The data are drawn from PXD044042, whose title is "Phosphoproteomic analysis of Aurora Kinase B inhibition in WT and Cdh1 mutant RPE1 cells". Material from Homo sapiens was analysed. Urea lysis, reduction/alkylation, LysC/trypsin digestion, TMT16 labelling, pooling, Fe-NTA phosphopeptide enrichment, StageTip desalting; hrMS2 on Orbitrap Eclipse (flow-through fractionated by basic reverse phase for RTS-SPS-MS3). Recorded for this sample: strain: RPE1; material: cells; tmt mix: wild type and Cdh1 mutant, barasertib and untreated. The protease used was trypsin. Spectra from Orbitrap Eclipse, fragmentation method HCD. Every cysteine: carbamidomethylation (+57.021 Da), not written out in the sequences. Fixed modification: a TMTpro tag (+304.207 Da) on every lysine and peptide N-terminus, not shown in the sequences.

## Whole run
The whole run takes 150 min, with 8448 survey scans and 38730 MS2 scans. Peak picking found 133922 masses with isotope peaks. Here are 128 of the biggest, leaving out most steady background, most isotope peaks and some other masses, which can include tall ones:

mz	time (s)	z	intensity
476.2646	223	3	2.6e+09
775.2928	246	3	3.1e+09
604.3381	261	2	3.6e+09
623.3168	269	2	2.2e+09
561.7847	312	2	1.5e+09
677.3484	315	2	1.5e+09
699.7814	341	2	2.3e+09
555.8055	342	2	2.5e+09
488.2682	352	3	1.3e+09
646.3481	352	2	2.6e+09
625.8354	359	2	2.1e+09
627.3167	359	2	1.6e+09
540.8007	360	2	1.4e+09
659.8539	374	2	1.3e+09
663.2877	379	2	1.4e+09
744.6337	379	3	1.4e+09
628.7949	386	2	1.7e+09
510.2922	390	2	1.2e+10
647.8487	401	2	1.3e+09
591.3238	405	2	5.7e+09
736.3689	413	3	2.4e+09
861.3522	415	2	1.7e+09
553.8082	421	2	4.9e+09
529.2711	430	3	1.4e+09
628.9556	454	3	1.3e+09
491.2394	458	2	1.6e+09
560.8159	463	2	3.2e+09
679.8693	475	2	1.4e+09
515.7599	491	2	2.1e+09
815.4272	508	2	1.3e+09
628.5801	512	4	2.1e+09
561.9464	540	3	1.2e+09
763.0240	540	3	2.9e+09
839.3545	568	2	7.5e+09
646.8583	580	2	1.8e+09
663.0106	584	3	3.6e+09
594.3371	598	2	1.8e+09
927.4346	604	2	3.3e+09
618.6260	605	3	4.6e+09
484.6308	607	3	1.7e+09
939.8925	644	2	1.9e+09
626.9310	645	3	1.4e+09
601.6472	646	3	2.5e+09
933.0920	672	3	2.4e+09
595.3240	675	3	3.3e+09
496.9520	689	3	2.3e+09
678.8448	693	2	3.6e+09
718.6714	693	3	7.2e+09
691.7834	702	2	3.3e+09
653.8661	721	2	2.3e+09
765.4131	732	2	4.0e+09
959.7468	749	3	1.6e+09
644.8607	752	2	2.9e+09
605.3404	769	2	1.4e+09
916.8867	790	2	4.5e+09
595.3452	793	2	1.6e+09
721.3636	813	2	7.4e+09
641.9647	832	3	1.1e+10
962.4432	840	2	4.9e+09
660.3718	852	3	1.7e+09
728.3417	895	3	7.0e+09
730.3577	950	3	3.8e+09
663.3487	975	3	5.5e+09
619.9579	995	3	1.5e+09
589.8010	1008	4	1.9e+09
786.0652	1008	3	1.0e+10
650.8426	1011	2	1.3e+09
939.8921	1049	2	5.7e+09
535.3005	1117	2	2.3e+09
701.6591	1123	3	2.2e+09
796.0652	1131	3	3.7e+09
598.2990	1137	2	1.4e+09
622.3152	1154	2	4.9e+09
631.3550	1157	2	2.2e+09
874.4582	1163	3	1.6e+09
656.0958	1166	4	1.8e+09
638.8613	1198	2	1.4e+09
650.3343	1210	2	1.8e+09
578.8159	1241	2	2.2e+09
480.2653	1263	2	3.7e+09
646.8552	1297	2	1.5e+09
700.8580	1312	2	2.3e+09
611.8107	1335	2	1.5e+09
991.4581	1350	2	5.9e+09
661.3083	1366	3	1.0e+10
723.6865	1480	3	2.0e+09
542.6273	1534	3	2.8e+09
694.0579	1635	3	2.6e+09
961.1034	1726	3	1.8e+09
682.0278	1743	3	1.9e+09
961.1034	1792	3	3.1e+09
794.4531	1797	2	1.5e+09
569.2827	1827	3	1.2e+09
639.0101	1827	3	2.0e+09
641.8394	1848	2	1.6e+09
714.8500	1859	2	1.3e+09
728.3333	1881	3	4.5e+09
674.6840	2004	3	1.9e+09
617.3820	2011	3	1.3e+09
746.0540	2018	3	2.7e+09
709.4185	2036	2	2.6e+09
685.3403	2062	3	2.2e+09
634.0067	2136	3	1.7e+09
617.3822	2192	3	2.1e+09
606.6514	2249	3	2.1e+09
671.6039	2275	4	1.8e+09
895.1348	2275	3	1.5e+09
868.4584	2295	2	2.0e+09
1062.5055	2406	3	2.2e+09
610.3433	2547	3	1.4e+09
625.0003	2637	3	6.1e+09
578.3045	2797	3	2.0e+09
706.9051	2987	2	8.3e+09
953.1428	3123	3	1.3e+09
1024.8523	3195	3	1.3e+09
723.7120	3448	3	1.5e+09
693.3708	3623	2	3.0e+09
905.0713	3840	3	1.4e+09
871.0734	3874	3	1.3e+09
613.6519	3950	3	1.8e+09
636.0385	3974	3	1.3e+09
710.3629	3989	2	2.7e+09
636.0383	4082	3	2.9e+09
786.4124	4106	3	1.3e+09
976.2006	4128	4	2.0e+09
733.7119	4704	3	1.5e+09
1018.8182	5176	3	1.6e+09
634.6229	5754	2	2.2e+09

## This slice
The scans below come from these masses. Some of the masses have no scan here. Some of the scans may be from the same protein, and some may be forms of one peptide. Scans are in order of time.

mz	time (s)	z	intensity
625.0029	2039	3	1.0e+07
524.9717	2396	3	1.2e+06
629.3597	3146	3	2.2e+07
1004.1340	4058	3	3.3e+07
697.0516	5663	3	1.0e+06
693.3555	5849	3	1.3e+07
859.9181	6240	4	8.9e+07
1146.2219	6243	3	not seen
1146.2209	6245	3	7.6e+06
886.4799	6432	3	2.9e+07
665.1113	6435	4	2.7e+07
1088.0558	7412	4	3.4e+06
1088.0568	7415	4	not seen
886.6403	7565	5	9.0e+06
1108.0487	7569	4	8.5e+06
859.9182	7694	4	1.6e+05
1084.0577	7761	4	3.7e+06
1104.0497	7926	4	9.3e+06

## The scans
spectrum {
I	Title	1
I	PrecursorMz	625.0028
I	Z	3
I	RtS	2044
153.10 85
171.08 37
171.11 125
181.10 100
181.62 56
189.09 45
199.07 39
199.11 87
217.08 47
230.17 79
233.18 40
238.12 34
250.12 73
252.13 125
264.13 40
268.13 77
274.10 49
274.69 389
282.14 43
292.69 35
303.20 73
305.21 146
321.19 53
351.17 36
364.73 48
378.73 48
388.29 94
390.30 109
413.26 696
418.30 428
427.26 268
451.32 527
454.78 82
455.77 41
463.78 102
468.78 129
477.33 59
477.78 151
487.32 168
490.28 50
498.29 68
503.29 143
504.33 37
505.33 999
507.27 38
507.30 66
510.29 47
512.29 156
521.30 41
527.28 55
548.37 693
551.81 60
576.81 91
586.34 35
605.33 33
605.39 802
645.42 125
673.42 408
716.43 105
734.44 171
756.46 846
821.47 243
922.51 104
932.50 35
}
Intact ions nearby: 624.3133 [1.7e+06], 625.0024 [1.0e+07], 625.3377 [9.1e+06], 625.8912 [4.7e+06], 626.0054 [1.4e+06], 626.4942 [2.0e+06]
Call: LSPAT(ph)PTSEGPK [99%]
Source protein: Zinc finger protein 687 (ZNF687, Q8N1G0)
Matched peaks: b2 = 505.33, b5-H3PO4 = 756.46, y3 = 605.39, y2 = 548.37, y1 = 451.32, b1 = 418.30, b4 = 673.42, y2 2+ = 274.69, y5 = 821.47, y4 = 734.44, b2-H2O = 487.32, whole tag = 305.21, a4 = 645.42, int(PT-CO) = 171.11, a1 = 390.30, y4-H2O = 716.43, y6 = 922.51, int(PT-H2O) = 181.10, int(PT) = 199.11, y3 2+ = 303.20, y8-H3PO4 2+ = 551.81, a2 = 477.33, int(SEG) = 274.10, int(SE) = 217.08, y7 2+ = 510.29, int(TS) = 189.09, int(SE-H2O) = 199.07, int(TS-H2O) = 171.08

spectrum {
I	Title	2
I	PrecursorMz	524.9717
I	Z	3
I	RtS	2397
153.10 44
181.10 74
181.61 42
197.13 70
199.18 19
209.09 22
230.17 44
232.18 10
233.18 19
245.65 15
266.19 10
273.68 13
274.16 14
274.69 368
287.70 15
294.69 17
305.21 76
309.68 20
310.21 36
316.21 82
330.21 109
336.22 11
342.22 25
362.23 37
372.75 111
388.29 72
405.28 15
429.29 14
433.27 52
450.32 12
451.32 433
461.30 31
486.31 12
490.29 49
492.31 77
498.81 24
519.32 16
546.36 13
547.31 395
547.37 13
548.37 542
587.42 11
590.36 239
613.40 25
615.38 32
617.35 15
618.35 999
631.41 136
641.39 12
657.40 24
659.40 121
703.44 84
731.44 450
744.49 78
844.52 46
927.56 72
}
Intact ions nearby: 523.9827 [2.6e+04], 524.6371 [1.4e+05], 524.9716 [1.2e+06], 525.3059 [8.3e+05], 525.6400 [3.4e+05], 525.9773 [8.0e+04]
Call: GAGGALLT(ph)PK [99%]
Source protein: Zinc finger protein 687 (ZNF687, Q8N1G0)
Matched peaks: b5 = 618.35, y2 = 548.37, b6 = 731.44, y1 = 451.32, b4 = 547.31, y2 2+ = 274.69, a5 = 590.36, y3-H3PO4 = 631.41, y4-H3PO4 2+ = 372.75, a6 = 703.44, y3-H3PO4 2+ = 316.21, y4-H3PO4 = 744.49, prec-H3PO4 3+ = 492.31, whole tag = 305.21, b8-H3PO4 = 927.56, b2 = 433.27, b3 = 490.29, b7 = 844.52, b1 = 362.23, a4 = 519.32, a2 = 405.28, y5-H3PO4 2+ = 429.29

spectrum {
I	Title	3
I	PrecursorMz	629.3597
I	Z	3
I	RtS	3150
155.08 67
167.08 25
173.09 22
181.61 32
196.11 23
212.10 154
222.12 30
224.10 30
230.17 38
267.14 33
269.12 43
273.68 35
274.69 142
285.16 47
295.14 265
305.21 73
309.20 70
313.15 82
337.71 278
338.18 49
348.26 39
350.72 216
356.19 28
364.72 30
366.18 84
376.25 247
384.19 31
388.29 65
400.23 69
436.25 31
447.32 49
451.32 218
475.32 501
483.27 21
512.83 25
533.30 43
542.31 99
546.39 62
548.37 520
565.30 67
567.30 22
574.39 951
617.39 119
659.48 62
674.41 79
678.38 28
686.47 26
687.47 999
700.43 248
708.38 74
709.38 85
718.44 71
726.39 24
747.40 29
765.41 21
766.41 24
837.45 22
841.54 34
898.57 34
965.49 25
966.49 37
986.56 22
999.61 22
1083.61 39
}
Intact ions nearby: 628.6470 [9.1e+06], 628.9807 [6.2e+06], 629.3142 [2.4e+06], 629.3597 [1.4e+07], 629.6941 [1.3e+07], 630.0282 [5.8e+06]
Call: AVVLPGGTATS(ph)PK [98%]
Source protein: Zinc finger protein 687 (ZNF687, Q8N1G0)
Matched peaks: b4 = 687.47, b3 = 574.39, y2 = 548.37, b2 = 475.32, b1 = 376.25, y1 = 451.32, int(PGG) = 212.10, y2 2+ = 274.69, y3-H3PO4 = 617.39, int(PGGT) = 313.15, whole tag = 305.21, y4-H3PO4 = 718.44, y3-H3PO4 2+ = 309.20, int(PG) = 155.08, a4 = 659.48, a3 = 546.39, a2 = 447.32, a1 = 348.26, b6 = 841.54, b7 = 898.57, int(PGGTA) = 384.19, y12-NH3 2+ = 747.40, int(TA) = 173.09, b8 = 999.61

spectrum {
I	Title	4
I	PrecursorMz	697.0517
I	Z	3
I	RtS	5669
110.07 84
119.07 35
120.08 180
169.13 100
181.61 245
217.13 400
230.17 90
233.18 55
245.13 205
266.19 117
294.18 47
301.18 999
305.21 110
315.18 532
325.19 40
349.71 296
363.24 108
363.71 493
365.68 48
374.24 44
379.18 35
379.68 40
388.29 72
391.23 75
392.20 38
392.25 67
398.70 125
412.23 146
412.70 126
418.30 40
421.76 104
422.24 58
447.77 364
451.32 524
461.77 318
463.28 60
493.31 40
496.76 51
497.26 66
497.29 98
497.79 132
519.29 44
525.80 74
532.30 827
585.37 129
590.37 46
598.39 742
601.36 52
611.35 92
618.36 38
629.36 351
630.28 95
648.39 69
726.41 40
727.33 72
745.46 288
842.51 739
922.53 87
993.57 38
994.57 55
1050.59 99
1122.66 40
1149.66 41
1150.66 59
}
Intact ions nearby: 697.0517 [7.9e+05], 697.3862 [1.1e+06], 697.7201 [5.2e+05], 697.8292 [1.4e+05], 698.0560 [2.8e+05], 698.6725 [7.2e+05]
Call: SAS(ph)PPPVAGVPFFK [99%]
Source protein: Zinc finger protein 687 (ZNF687, Q8N1G0)
Matched peaks: b3-H3PO4 = 532.30, y2 = 598.39, y4 = 842.51, y1 = 451.32, b4-H3PO4 = 629.36, y3 = 745.46, Imm-F = 120.08, whole tag = 305.21, y4 2+ = 421.76, b9-H3PO4 = 1050.59, b3 = 630.28, b7-H3PO4 = 922.53, int(PPPV) = 391.23, b4 = 727.33, b1 = 392.25, b2 = 463.28, int(PPVAG) = 422.24, int(PPV) = 294.18, int(PPPVAG) = 519.29, b10-H3PO4 = 1149.66, b5-H3PO4 = 726.41, int(PVAG) = 325.19, int(PFF) = 392.20, b8-H3PO4 = 993.57

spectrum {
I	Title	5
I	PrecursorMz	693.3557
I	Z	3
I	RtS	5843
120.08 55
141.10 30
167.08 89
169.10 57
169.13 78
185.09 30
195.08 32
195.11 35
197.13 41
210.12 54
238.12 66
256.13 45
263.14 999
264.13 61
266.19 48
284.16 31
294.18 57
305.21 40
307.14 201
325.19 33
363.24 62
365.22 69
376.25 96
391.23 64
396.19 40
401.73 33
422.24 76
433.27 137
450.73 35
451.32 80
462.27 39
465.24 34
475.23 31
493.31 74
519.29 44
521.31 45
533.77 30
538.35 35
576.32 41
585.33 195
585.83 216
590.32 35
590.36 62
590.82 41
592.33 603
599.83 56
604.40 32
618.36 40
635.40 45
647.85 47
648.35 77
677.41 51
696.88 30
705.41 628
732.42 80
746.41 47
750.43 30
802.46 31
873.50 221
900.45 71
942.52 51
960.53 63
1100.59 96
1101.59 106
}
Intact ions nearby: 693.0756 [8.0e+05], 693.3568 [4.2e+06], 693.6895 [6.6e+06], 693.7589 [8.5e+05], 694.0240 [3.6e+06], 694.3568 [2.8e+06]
Call: ATDIPASAS(ph)PPPVAGVPF [90%]
Source protein: Zinc finger protein 687 (ZNF687, Q8N1G0)
Matched peaks: y2 = 263.14, b4 = 705.41, b3 = 592.33, b6 = 873.50, b9-H3PO4 isotope = 1101.59, b9-H3PO4 = 1100.59, b1 = 376.25, int(PV-CO) = 169.13, int(PPVAG) = 422.24, int(PPVA) = 365.22, int(PAS-H2O) = 238.12, int(PPPV) = 391.23, b7 = 960.53, int(PPV) = 294.18, int(PA) = 169.10, Imm-F = 120.08, a4 = 677.41, b7-H2O = 942.52, int(PAS) = 256.13, int(PPVAGV) = 521.31, int(PPPVAG) = 519.29, int(PV) = 197.13, whole tag = 305.21, int(PPPVA) = 462.27, int(PP) = 195.11, int(PVAG) = 325.19, b5 = 802.46, int(PA-CO) = 141.10

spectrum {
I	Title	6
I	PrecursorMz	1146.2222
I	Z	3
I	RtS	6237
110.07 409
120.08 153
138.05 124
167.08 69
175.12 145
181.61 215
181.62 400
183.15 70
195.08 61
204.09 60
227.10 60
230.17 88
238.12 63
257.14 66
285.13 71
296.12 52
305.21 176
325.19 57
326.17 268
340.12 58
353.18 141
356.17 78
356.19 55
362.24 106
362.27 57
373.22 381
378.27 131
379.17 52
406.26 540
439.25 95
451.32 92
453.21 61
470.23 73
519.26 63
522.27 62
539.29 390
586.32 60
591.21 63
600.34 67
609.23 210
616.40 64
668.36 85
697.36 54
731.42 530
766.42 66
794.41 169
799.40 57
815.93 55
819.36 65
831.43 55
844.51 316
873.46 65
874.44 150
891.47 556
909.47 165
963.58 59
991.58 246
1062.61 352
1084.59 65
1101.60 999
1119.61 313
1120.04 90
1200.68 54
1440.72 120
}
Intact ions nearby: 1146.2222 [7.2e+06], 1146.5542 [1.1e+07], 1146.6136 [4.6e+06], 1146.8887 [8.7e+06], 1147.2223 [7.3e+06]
Call: TPLDLFAHFGPEPGDHSDPLPPSAPS(ph)PTR [98%]
Source protein: Zinc finger protein 687 (ZNF687, Q8N1G0)
Matched peaks: y11-H3PO4 = 1101.60, y9-H3PO4 = 891.47, b1 = 406.26, b4 = 731.42, Imm-H = 110.07, y5-H3PO4 = 539.29, y3 = 373.22, b7 = 1062.61, b5 = 844.51, int(PLD) = 326.17, b6 = 991.58, int(PGDHSD) = 609.23, whole tag = 305.21, y8-H3PO4 = 794.41, Imm-F = 120.08, y1 = 175.12, int(PPSA) = 353.18, a1 = 378.27, y14-H3PO4 = 1440.72, int(PLDL) = 439.25, int(FAH) = 356.17, int(HF) = 285.13, b8 2+ = 600.34, int(HF-CO) = 257.14, b3 = 616.40, int(PLDLF) = 586.32, int(PE) = 227.10, a6 = 963.58, int(DHS) = 340.12, y3-NH3 = 356.19, y7-H3PO4 = 697.36

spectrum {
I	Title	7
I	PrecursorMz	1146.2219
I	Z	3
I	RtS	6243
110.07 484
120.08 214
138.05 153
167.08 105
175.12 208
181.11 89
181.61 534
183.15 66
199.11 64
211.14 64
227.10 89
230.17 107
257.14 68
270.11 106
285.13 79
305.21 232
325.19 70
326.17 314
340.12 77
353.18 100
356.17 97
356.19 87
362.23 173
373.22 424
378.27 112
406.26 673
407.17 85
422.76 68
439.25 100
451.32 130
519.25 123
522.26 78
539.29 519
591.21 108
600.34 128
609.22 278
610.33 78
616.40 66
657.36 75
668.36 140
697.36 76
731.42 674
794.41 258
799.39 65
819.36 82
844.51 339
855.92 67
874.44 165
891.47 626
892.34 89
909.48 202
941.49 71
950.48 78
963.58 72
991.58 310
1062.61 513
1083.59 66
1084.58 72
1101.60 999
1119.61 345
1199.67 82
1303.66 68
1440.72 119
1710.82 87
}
Same precursor as scan 6 and at about the same time. Recurring here: that scan's b3, b4, b5, b6, b7, b8 2+, y1 and y3.
Call: TPLDLFAHFGPEPGDHSDPLPPSAPS(ph)PTR [99%]
Source protein: Zinc finger protein 687 (ZNF687, Q8N1G0)
Matched peaks: y11-H3PO4 = 1101.60, b4 = 731.42, b1 = 406.26, y9-H3PO4 = 891.47, y5-H3PO4 = 539.29, b7 = 1062.61, Imm-H = 110.07, y3 = 373.22, b5 = 844.51, int(PLD) = 326.17, b6 = 991.58, int(PGDHSD) = 609.22, y8-H3PO4 = 794.41, whole tag = 305.21, Imm-F = 120.08, y1 = 175.12, b8 2+ = 600.34, y14-H3PO4 = 1440.72, a1 = 378.27, int(PGD) = 270.11, int(PPSA) = 353.18, int(PLDL) = 439.25, int(FAH) = 356.17, int(PE) = 227.10, y3-NH3 = 356.19, int(PGDH) = 407.17, b8 = 1199.67, int(HF) = 285.13, y6-H3PO4 = 610.33, int(DHS) = 340.12, y7-H3PO4 = 697.36, int(PLDLFA) = 657.36, a6 = 963.58, y13-H3PO4 = 1303.66, int(HF-CO) = 257.14, int(PL-CO) = 183.15, b3 = 616.40, int(PL) = 211.14, int(PT) = 199.11

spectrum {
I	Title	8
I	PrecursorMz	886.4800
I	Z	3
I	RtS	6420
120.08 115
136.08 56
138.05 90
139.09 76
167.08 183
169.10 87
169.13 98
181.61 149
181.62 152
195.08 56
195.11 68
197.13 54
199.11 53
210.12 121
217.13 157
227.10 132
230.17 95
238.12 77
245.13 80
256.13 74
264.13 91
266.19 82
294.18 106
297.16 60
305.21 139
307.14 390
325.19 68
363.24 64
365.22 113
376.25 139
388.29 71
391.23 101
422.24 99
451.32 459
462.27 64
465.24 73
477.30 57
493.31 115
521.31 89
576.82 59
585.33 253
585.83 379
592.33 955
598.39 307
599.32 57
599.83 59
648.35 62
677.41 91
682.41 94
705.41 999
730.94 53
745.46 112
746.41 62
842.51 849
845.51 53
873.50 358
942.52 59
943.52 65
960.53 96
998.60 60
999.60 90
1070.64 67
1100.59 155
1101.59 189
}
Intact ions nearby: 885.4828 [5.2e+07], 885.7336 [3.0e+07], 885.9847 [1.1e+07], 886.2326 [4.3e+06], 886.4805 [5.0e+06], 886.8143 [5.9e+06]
Relative to scan 4, the neutral mass is about 568.28 Da heavier. Shared peaks include scan 4's y1, y2, y3 and y4. Moved by the same mass: scan 4's b1 to 960.53 (b7 here).
Call: ATDIPASAS(ph)PPPVAGVPFFK [98%]
Source protein: Zinc finger protein 687 (ZNF687, Q8N1G0)
Matched peaks: b4 = 705.41, b3 = 592.33, y4 = 842.51, y1 = 451.32, b6 = 873.50, y2 = 598.39, b9-H3PO4 isotope = 1101.59, int(PF-CO) = 217.13, b9-H3PO4 = 1100.59, b1 = 376.25, whole tag = 305.21, Imm-F = 120.08, int(PPVA) = 365.22, y3 = 745.46, int(PPV) = 294.18, int(PPPV) = 391.23, int(PPVAG) = 422.24, int(PV-CO) = 169.13, b7 = 960.53, a4 = 677.41, int(PPVAGV) = 521.31, int(PA) = 169.10, int(PF) = 245.13, int(PAS-H2O) = 238.12, int(PAS) = 256.13, int(PP) = 195.11, int(PVAG) = 325.19, b7-H2O isotope = 943.52, int(PPPVA) = 462.27, y6 = 998.60, b7-H2O = 942.52, b2 = 477.30, int(PV) = 197.13, a6 = 845.51

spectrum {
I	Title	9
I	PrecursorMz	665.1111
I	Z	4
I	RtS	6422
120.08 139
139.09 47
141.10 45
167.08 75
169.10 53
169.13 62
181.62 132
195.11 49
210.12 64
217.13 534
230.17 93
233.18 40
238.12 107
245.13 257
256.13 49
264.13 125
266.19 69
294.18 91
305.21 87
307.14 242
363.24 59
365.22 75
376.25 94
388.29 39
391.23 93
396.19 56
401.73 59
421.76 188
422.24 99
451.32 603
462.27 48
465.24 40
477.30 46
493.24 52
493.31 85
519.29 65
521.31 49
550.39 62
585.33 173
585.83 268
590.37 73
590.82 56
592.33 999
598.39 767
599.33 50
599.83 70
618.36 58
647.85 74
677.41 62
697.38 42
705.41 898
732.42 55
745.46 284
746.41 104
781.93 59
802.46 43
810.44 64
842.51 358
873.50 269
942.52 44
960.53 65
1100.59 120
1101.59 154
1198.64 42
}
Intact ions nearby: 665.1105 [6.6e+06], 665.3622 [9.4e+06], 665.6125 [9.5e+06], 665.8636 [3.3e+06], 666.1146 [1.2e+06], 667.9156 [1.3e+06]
The same neutral mass as scan 8, in a different charge state and at about the same time. Shared peaks include scan 8's b3, b4, b6, b7, y1, y2, y3 and y4.
Call: ATDIPASAS(ph)PPPVAGVPFFK [95%]
Source protein: Zinc finger protein 687 (ZNF687, Q8N1G0)
Matched peaks: b3 = 592.33, b4 = 705.41, y2 = 598.39, y1 = 451.32, int(PF-CO) = 217.13, y4 = 842.51, y3 = 745.46, b6 = 873.50, int(PF) = 245.13, y4 2+ = 421.76, b9-H3PO4 isotope = 1101.59, Imm-F = 120.08, b9-H3PO4 = 1100.59, int(PAS-H2O) = 238.12, int(PPVAG) = 422.24, b1 = 376.25, int(PPPV) = 391.23, int(PPV) = 294.18, whole tag = 305.21, int(PPVA) = 365.22, int(PPPVAG) = 519.29, b7 = 960.53, a4 = 677.41, int(PA) = 169.10, int(PAS) = 256.13, int(PPVAGV) = 521.31, int(PP) = 195.11, int(PPPVA) = 462.27, b2 = 477.30, int(PA-CO) = 141.10, b7-H2O = 942.52, b5 = 802.46

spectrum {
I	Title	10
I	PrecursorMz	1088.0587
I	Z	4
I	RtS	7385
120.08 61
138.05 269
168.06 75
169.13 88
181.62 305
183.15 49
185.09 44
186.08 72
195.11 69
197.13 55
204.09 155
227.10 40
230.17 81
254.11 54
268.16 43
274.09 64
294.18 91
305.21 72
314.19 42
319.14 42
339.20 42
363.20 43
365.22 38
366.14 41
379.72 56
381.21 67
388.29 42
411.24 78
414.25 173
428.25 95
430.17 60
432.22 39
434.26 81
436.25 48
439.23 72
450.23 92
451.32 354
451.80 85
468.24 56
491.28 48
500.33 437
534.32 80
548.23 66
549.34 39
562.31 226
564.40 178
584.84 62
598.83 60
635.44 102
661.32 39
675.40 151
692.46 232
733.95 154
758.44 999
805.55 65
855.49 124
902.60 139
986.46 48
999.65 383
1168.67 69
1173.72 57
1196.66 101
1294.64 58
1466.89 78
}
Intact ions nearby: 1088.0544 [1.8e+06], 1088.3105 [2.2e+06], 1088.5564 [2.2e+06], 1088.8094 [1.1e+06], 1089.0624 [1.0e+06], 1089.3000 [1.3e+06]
Call: EGALT(ph)PPPFPSSFELAQENGPGM(ox)QPPVSSPPLGALK [90%]
Source protein: Zinc finger protein 687 (ZNF687, Q8N1G0)
Matched peaks: b5-H3PO4 = 758.44, y7 2+ = 500.33, y7 = 999.65, y1 = 451.32, y4 = 692.46, b3 = 562.31, y2 = 564.40, y12 2+ = 733.95, b4 = 675.40, y6 = 902.60, b6-H3PO4 = 855.49, y3 = 635.44, b9-H3PO4 = 1196.66, int(PPV) = 294.18, int(PV-CO) = 169.13, y6 2+ = 451.80, b1 = 434.26, a3 = 534.32, y12 = 1466.89, whole tag = 305.21, int(PPPF) = 439.23, int(PP) = 195.11, int(PPVS) = 381.21, int(PSSFE) = 548.23, y5 = 805.55, Imm-F = 120.08, int(PGM(ox)Q) = 430.17, b9 = 1294.64, y9 = 1173.72, int(PPVSS) = 468.24, int(PV) = 197.13, int(PPLGA) = 436.25, b2 = 491.28, int(PS) = 185.09, int(PLG) = 268.16, int(PLGA) = 339.20, int(PPLGAL) = 549.34, int(PSSFEL) = 661.32, int(PPLG) = 365.22

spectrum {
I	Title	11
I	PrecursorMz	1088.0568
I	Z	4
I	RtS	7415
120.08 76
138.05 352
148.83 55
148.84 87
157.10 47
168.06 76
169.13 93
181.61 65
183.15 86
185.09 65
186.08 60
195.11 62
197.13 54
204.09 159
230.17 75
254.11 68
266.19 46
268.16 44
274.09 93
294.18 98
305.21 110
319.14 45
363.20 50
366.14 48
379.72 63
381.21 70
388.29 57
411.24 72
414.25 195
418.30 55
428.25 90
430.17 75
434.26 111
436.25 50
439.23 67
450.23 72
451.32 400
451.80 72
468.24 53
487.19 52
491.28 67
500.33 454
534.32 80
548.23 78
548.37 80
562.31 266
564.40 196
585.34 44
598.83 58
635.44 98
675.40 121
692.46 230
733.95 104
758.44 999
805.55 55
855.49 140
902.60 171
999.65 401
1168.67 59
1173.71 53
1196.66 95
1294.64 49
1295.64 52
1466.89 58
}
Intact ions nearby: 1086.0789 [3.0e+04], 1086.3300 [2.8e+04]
Same precursor as scan 10. Shared peaks include that scan's y5, y6, y6 2+, y7, y7 2+, y9, y12 and y12 2+.
Call: EGALT(ph)PPPFPSSFELAQENGPGM(ox)QPPVSSPPLGALK [90%]
Source protein: Zinc finger protein 687 (ZNF687, Q8N1G0)
Matched peaks: b5-H3PO4 = 758.44, y7 2+ = 500.33, y7 = 999.65, y1 = 451.32, b3 = 562.31, y4 = 692.46, y2 = 564.40, y6 = 902.60, b6-H3PO4 = 855.49, b4 = 675.40, b1 = 434.26, whole tag = 305.21, y12 2+ = 733.95, y3 = 635.44, int(PPV) = 294.18, b9-H3PO4 = 1196.66, int(PV-CO) = 169.13, a3 = 534.32, int(PSSFE) = 548.23, Imm-F = 120.08, int(PGM(ox)Q) = 430.17, y6 2+ = 451.80, int(PPVS) = 381.21, int(PPPF) = 439.23, b2 = 491.28, int(PS) = 185.09, int(PP) = 195.11, y12 = 1466.89, y5 = 805.55, int(PV) = 197.13, y9 = 1173.71, int(PPVSS) = 468.24, b9 isotope = 1295.64, int(PPLGA) = 436.25, b9 = 1294.64, int(PS-CO) = 157.10, int(PLG) = 268.16

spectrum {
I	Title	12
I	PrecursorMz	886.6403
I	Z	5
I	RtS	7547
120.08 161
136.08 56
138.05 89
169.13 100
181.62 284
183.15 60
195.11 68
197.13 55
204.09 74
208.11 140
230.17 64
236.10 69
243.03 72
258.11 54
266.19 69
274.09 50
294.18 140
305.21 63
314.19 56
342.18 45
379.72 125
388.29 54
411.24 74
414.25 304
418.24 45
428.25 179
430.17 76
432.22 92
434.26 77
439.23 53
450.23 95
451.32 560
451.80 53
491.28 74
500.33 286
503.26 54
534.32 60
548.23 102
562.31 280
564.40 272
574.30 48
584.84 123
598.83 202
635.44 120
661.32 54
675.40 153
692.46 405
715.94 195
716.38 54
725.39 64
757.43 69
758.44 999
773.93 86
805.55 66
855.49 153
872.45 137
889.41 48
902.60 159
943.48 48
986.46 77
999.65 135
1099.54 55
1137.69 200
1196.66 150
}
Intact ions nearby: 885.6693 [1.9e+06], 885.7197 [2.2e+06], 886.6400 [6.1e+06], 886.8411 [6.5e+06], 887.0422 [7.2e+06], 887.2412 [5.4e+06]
Compared with scan 10, the neutral mass is about 79.96 Da heavier. Recurring here: scan 10's y2, y3, y4, y5, y6, y6 2+, y7 and y7 2+. Shifted by that mass, divided by the ion's charge: scan 10's y12 2+ to 773.93.
Call: EGALT(ph)PPPFPSSFELAQENGPGM(ox)QPPVSS(ph)PPLGALK [65%]; else EGALT(ph)PPPFPSSFELAQENGPGM(ox)QPPVS(ph)SPPLGALK [20%]
Source protein: Zinc finger protein 687 (ZNF687, Q8N1G0)
Matched peaks (first sequence): b5-H3PO4 = 758.44, y1 = 451.32, y4 = 692.46, y7 2+ = 500.33, b3 = 562.31, y2 = 564.40, Imm-F = 120.08, y6 = 902.60, b6-H3PO4 = 855.49, b4 = 675.40, b9-H3PO4 = 1196.66, int(PPV) = 294.18, y7 = 999.65, y3 = 635.44, int(PSSFE) = 548.23, int(PV-CO) = 169.13, y12 2+ = 773.93, b1 = 434.26, int(PGM(ox)Q) = 430.17, b2 = 491.28, int(PP) = 195.11, y5 = 805.55, whole tag = 305.21, a3 = 534.32, int(PV) = 197.13, int(QE) = 258.11, int(PSSFEL) = 661.32, int(PPPF) = 439.23, y6 2+ = 451.80, int(PPF) = 342.18

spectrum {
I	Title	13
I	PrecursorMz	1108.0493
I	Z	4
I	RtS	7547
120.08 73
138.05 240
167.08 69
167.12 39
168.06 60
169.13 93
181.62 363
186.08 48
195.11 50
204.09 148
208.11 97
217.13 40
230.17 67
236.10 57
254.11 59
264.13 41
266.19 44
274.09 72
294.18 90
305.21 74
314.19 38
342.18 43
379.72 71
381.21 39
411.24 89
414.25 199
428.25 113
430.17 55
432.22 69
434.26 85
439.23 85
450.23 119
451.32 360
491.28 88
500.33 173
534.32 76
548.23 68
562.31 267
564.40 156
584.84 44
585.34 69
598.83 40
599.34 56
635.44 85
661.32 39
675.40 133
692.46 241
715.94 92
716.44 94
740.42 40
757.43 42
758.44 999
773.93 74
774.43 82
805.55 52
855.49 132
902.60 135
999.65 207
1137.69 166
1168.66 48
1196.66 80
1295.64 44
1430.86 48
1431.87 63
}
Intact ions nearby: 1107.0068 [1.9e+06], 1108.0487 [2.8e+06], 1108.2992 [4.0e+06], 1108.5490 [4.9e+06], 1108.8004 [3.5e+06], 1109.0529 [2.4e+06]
Compared with scan 10, the neutral mass is about 79.96 Da heavier. Shared peaks include scan 10's y1, y2, y3, y4, y5, y6, y7 and y7 2+. Shifted by that mass, divided by the ion's charge: scan 10's y12 2+ to 773.93.
Call: EGALT(ph)PPPFPSSFELAQENGPGM(ox)QPPVSS(ph)PPLGALK [60%]; else EGALT(ph)PPPFPSSFELAQENGPGM(ox)QPPVS(ph)SPPLGALK [20%]
Source protein: Zinc finger protein 687 (ZNF687, Q8N1G0)
Matched peaks (first sequence): b5-H3PO4 = 758.44, y1 = 451.32, b3 = 562.31, y4 = 692.46, y7 = 999.65, y7 2+ = 500.33, y2 = 564.40, y6 = 902.60, b4 = 675.40, b6-H3PO4 = 855.49, int(PPV) = 294.18, b2 = 491.28, b1 = 434.26, int(PPPF) = 439.23, y3 = 635.44, y12 2+ isotope = 774.43, b9-H3PO4 = 1196.66, a3 = 534.32, whole tag = 305.21, y12 2+ = 773.93, Imm-F = 120.08, int(PSSFE) = 548.23, int(PGM(ox)Q) = 430.17, y5 = 805.55, int(PP) = 195.11, int(PPF) = 342.18, int(PSSFEL) = 661.32, int(PP-CO) = 167.12, int(PPVS) = 381.21

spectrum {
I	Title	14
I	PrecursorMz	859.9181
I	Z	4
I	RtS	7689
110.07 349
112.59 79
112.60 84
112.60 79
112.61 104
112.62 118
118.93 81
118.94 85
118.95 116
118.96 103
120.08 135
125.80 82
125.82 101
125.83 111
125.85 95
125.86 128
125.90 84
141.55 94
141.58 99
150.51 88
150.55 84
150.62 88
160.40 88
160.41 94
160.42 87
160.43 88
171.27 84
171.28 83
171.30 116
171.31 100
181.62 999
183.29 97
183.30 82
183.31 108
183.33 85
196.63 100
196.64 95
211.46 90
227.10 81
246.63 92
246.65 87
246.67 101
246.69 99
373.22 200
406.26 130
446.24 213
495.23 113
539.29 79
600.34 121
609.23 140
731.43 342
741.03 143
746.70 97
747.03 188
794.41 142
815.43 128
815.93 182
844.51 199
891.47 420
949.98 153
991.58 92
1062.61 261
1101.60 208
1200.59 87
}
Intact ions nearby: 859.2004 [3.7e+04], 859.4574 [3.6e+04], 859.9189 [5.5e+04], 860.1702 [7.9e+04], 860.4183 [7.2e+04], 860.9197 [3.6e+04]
The same neutral mass as scan 7, in a different charge state, but 24 min later. Shared peaks include that scan's b1, b4, b5, b6, b7, b8 2+ and y3.
Call: TPLDLFAHFGPEPGDHSDPLPPSAPS(ph)PTR [85%]
Source protein: Zinc finger protein 687 (ZNF687, Q8N1G0)
Matched peaks: y9-H3PO4 = 891.47, Imm-H = 110.07, b4 = 731.43, b7 = 1062.61, y9-H3PO4 2+ = 446.24, y11-H3PO4 = 1101.60, y3 = 373.22, b5 = 844.51, b18 3+ isotope = 747.03, b12 2+ isotope = 815.93, b15 2+ = 949.98, y8-H3PO4 = 794.41, int(PGDHSD) = 609.23, Imm-F = 120.08, b1 = 406.26, b12 2+ = 815.43, b8 2+ = 600.34, y9 2+ = 495.23, b18 3+ = 746.70, b6 = 991.58, y5-H3PO4 = 539.29

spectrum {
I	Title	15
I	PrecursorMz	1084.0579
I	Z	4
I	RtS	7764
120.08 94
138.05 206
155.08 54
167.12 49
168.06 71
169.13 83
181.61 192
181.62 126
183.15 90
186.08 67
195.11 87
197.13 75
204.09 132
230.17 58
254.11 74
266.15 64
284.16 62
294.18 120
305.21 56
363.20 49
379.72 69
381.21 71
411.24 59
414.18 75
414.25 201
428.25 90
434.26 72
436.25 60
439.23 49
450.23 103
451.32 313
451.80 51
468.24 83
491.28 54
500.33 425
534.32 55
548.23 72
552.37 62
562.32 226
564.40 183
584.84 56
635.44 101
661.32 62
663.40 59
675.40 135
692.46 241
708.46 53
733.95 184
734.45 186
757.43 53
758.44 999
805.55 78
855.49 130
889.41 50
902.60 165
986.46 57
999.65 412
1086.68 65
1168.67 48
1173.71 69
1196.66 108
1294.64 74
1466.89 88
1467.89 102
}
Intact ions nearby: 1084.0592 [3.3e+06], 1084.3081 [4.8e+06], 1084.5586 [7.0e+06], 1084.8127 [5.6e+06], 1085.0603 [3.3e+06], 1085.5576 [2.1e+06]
Relative to scan 11, the neutral mass is about 16.00 Da lighter. Shared peaks include that scan's y5, y6, y6 2+, y7, y7 2+, y9, y12 and y12 2+.
Call: EGALT(ph)PPPFPSSFELAQENGPGMQPPVSSPPLGALK [90%]
Source protein: Zinc finger protein 687 (ZNF687, Q8N1G0)
Matched peaks: b5-H3PO4 = 758.44, y7 2+ = 500.33, y7 = 999.65, y1 = 451.32, y4 = 692.46, b3 = 562.32, y12 2+ isotope = 734.45, y12 2+ = 733.95, y2 = 564.40, y6 = 902.60, b4 = 675.40, b6-H3PO4 = 855.49, int(PPV) = 294.18, b9-H3PO4 = 1196.66, y12 isotope = 1467.89, y3 = 635.44, Imm-F = 120.08, y12 = 1466.89, int(PP) = 195.11, int(PPVSS) = 468.24, int(PV-CO) = 169.13, y5 = 805.55, int(PGMQ) = 414.18, int(PV) = 197.13, b9 = 1294.64, int(PSSFE) = 548.23, b1 = 434.26, int(PPVS) = 381.21, y9 = 1173.71, y8 = 1086.68, int(PVS-H2O) = 266.15, int(PVS) = 284.16, int(PSSFEL) = 661.32, int(PPLGA) = 436.25, whole tag = 305.21, a3 = 534.32, int(GP) = 155.08, b2 = 491.28, y6 2+ = 451.80, int(PPPF) = 439.23, int(PP-CO) = 167.12

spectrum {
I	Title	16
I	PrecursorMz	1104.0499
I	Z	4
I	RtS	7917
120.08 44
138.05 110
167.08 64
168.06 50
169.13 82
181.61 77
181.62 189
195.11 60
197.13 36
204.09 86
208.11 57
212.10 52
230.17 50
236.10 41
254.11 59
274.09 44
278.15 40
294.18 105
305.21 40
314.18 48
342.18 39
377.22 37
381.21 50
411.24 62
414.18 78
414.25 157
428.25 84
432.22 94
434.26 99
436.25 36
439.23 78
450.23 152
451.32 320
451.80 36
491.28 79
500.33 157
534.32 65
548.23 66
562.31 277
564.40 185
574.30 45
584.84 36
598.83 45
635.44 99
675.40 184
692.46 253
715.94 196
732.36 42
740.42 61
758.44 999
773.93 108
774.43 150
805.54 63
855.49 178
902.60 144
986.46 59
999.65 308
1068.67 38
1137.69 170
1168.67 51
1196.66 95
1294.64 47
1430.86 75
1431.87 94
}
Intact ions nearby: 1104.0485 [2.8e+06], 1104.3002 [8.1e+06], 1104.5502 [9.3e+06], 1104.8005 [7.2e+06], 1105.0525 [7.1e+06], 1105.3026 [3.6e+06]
Compared with scan 15, this peptide measures about 79.97 Da heavier. Recurring here: that scan's y2, y3, y4, y5, y6, y6 2+, y7 and y7 2+. Shifted by that mass, divided by the ion's charge: that scan's y12 2+ to 773.93.
Call: EGALT(ph)PPPFPSSFELAQENGPGMQPPVSS(ph)PPLGALK [80%]; else EGALT(ph)PPPFPSSFELAQENGPGMQPPVS(ph)SPPLGALK [10%]
Source protein: Zinc finger protein 687 (ZNF687, Q8N1G0)
Matched peaks (first sequence): b5-H3PO4 = 758.44, y1 = 451.32, y7 = 999.65, b3 = 562.31, y4 = 692.46, y2 = 564.40, b4 = 675.40, b6-H3PO4 = 855.49, y7 2+ = 500.33, y12 2+ isotope = 774.43, y6 = 902.60, y12 2+ = 773.93, int(PPV) = 294.18, b1 = 434.26, y3 = 635.44, b9-H3PO4 = 1196.66, int(PV-CO) = 169.13, b2 = 491.28, int(PGMQ) = 414.18, int(PPPF) = 439.23, int(PSSFE) = 548.23, a3 = 534.32, y5 = 805.54, int(PP) = 195.11, int(GPG) = 212.10, int(PPVS) = 381.21, b9 = 1294.64, Imm-F = 120.08, whole tag = 305.21, int(PPF) = 342.18, y8-H3PO4 = 1068.67, int(PV) = 197.13, int(PPLGA) = 436.25, y6 2+ = 451.80

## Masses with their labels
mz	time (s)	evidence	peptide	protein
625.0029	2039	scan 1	LSPAT(ph)PTSEGPK	ZNF687
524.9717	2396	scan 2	GAGGALLT(ph)PK	ZNF687
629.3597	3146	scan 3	AVVLPGGTATS(ph)PK	ZNF687
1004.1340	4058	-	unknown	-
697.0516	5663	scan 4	SAS(ph)PPPVAGVPFFK	ZNF687
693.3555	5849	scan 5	ATDIPASAS(ph)PPPVAGVPF	ZNF687
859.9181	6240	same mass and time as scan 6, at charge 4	TPLDLFAHFGPEPGDHSDPLPPSAPS(ph)PTR	ZNF687
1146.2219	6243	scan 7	TPLDLFAHFGPEPGDHSDPLPPSAPS(ph)PTR	ZNF687
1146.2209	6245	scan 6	TPLDLFAHFGPEPGDHSDPLPPSAPS(ph)PTR	ZNF687
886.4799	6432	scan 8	ATDIPASAS(ph)PPPVAGVPFFK	ZNF687
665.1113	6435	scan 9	ATDIPASAS(ph)PPPVAGVPFFK	ZNF687
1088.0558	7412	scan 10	EGALT(ph)PPPFPSSFELAQENGPGM(ox)QPPVSSPPLGALK	ZNF687
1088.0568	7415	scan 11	EGALT(ph)PPPFPSSFELAQENGPGM(ox)QPPVSSPPLGALK	ZNF687
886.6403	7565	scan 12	EGALT(ph)PPPFPSSFELAQENGPGM(ox)QPPVSS(ph)PPLGALK (site uncertain)	ZNF687
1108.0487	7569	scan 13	EGALT(ph)PPPFPSSFELAQENGPGM(ox)QPPVSS(ph)PPLGALK (site uncertain)	ZNF687
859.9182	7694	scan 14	TPLDLFAHFGPEPGDHSDPLPPSAPS(ph)PTR	ZNF687
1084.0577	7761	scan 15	EGALT(ph)PPPFPSSFELAQENGPGMQPPVSSPPLGALK	ZNF687
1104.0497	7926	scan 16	EGALT(ph)PPPFPSSFELAQENGPGMQPPVSS(ph)PPLGALK (site uncertain)	ZNF687

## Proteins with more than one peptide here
- Scans 1, 2, 3, 4, 5, 6, 7, 8, 9, 10, 11, 12, 13, 14, 15 and 16: 8 peptides of Zinc finger protein 687 (ZNF687, Q8N1G0). These scans cover residues 158-222, 245-264, 373-384, 423-435 and 893-902 of its 1237 residues.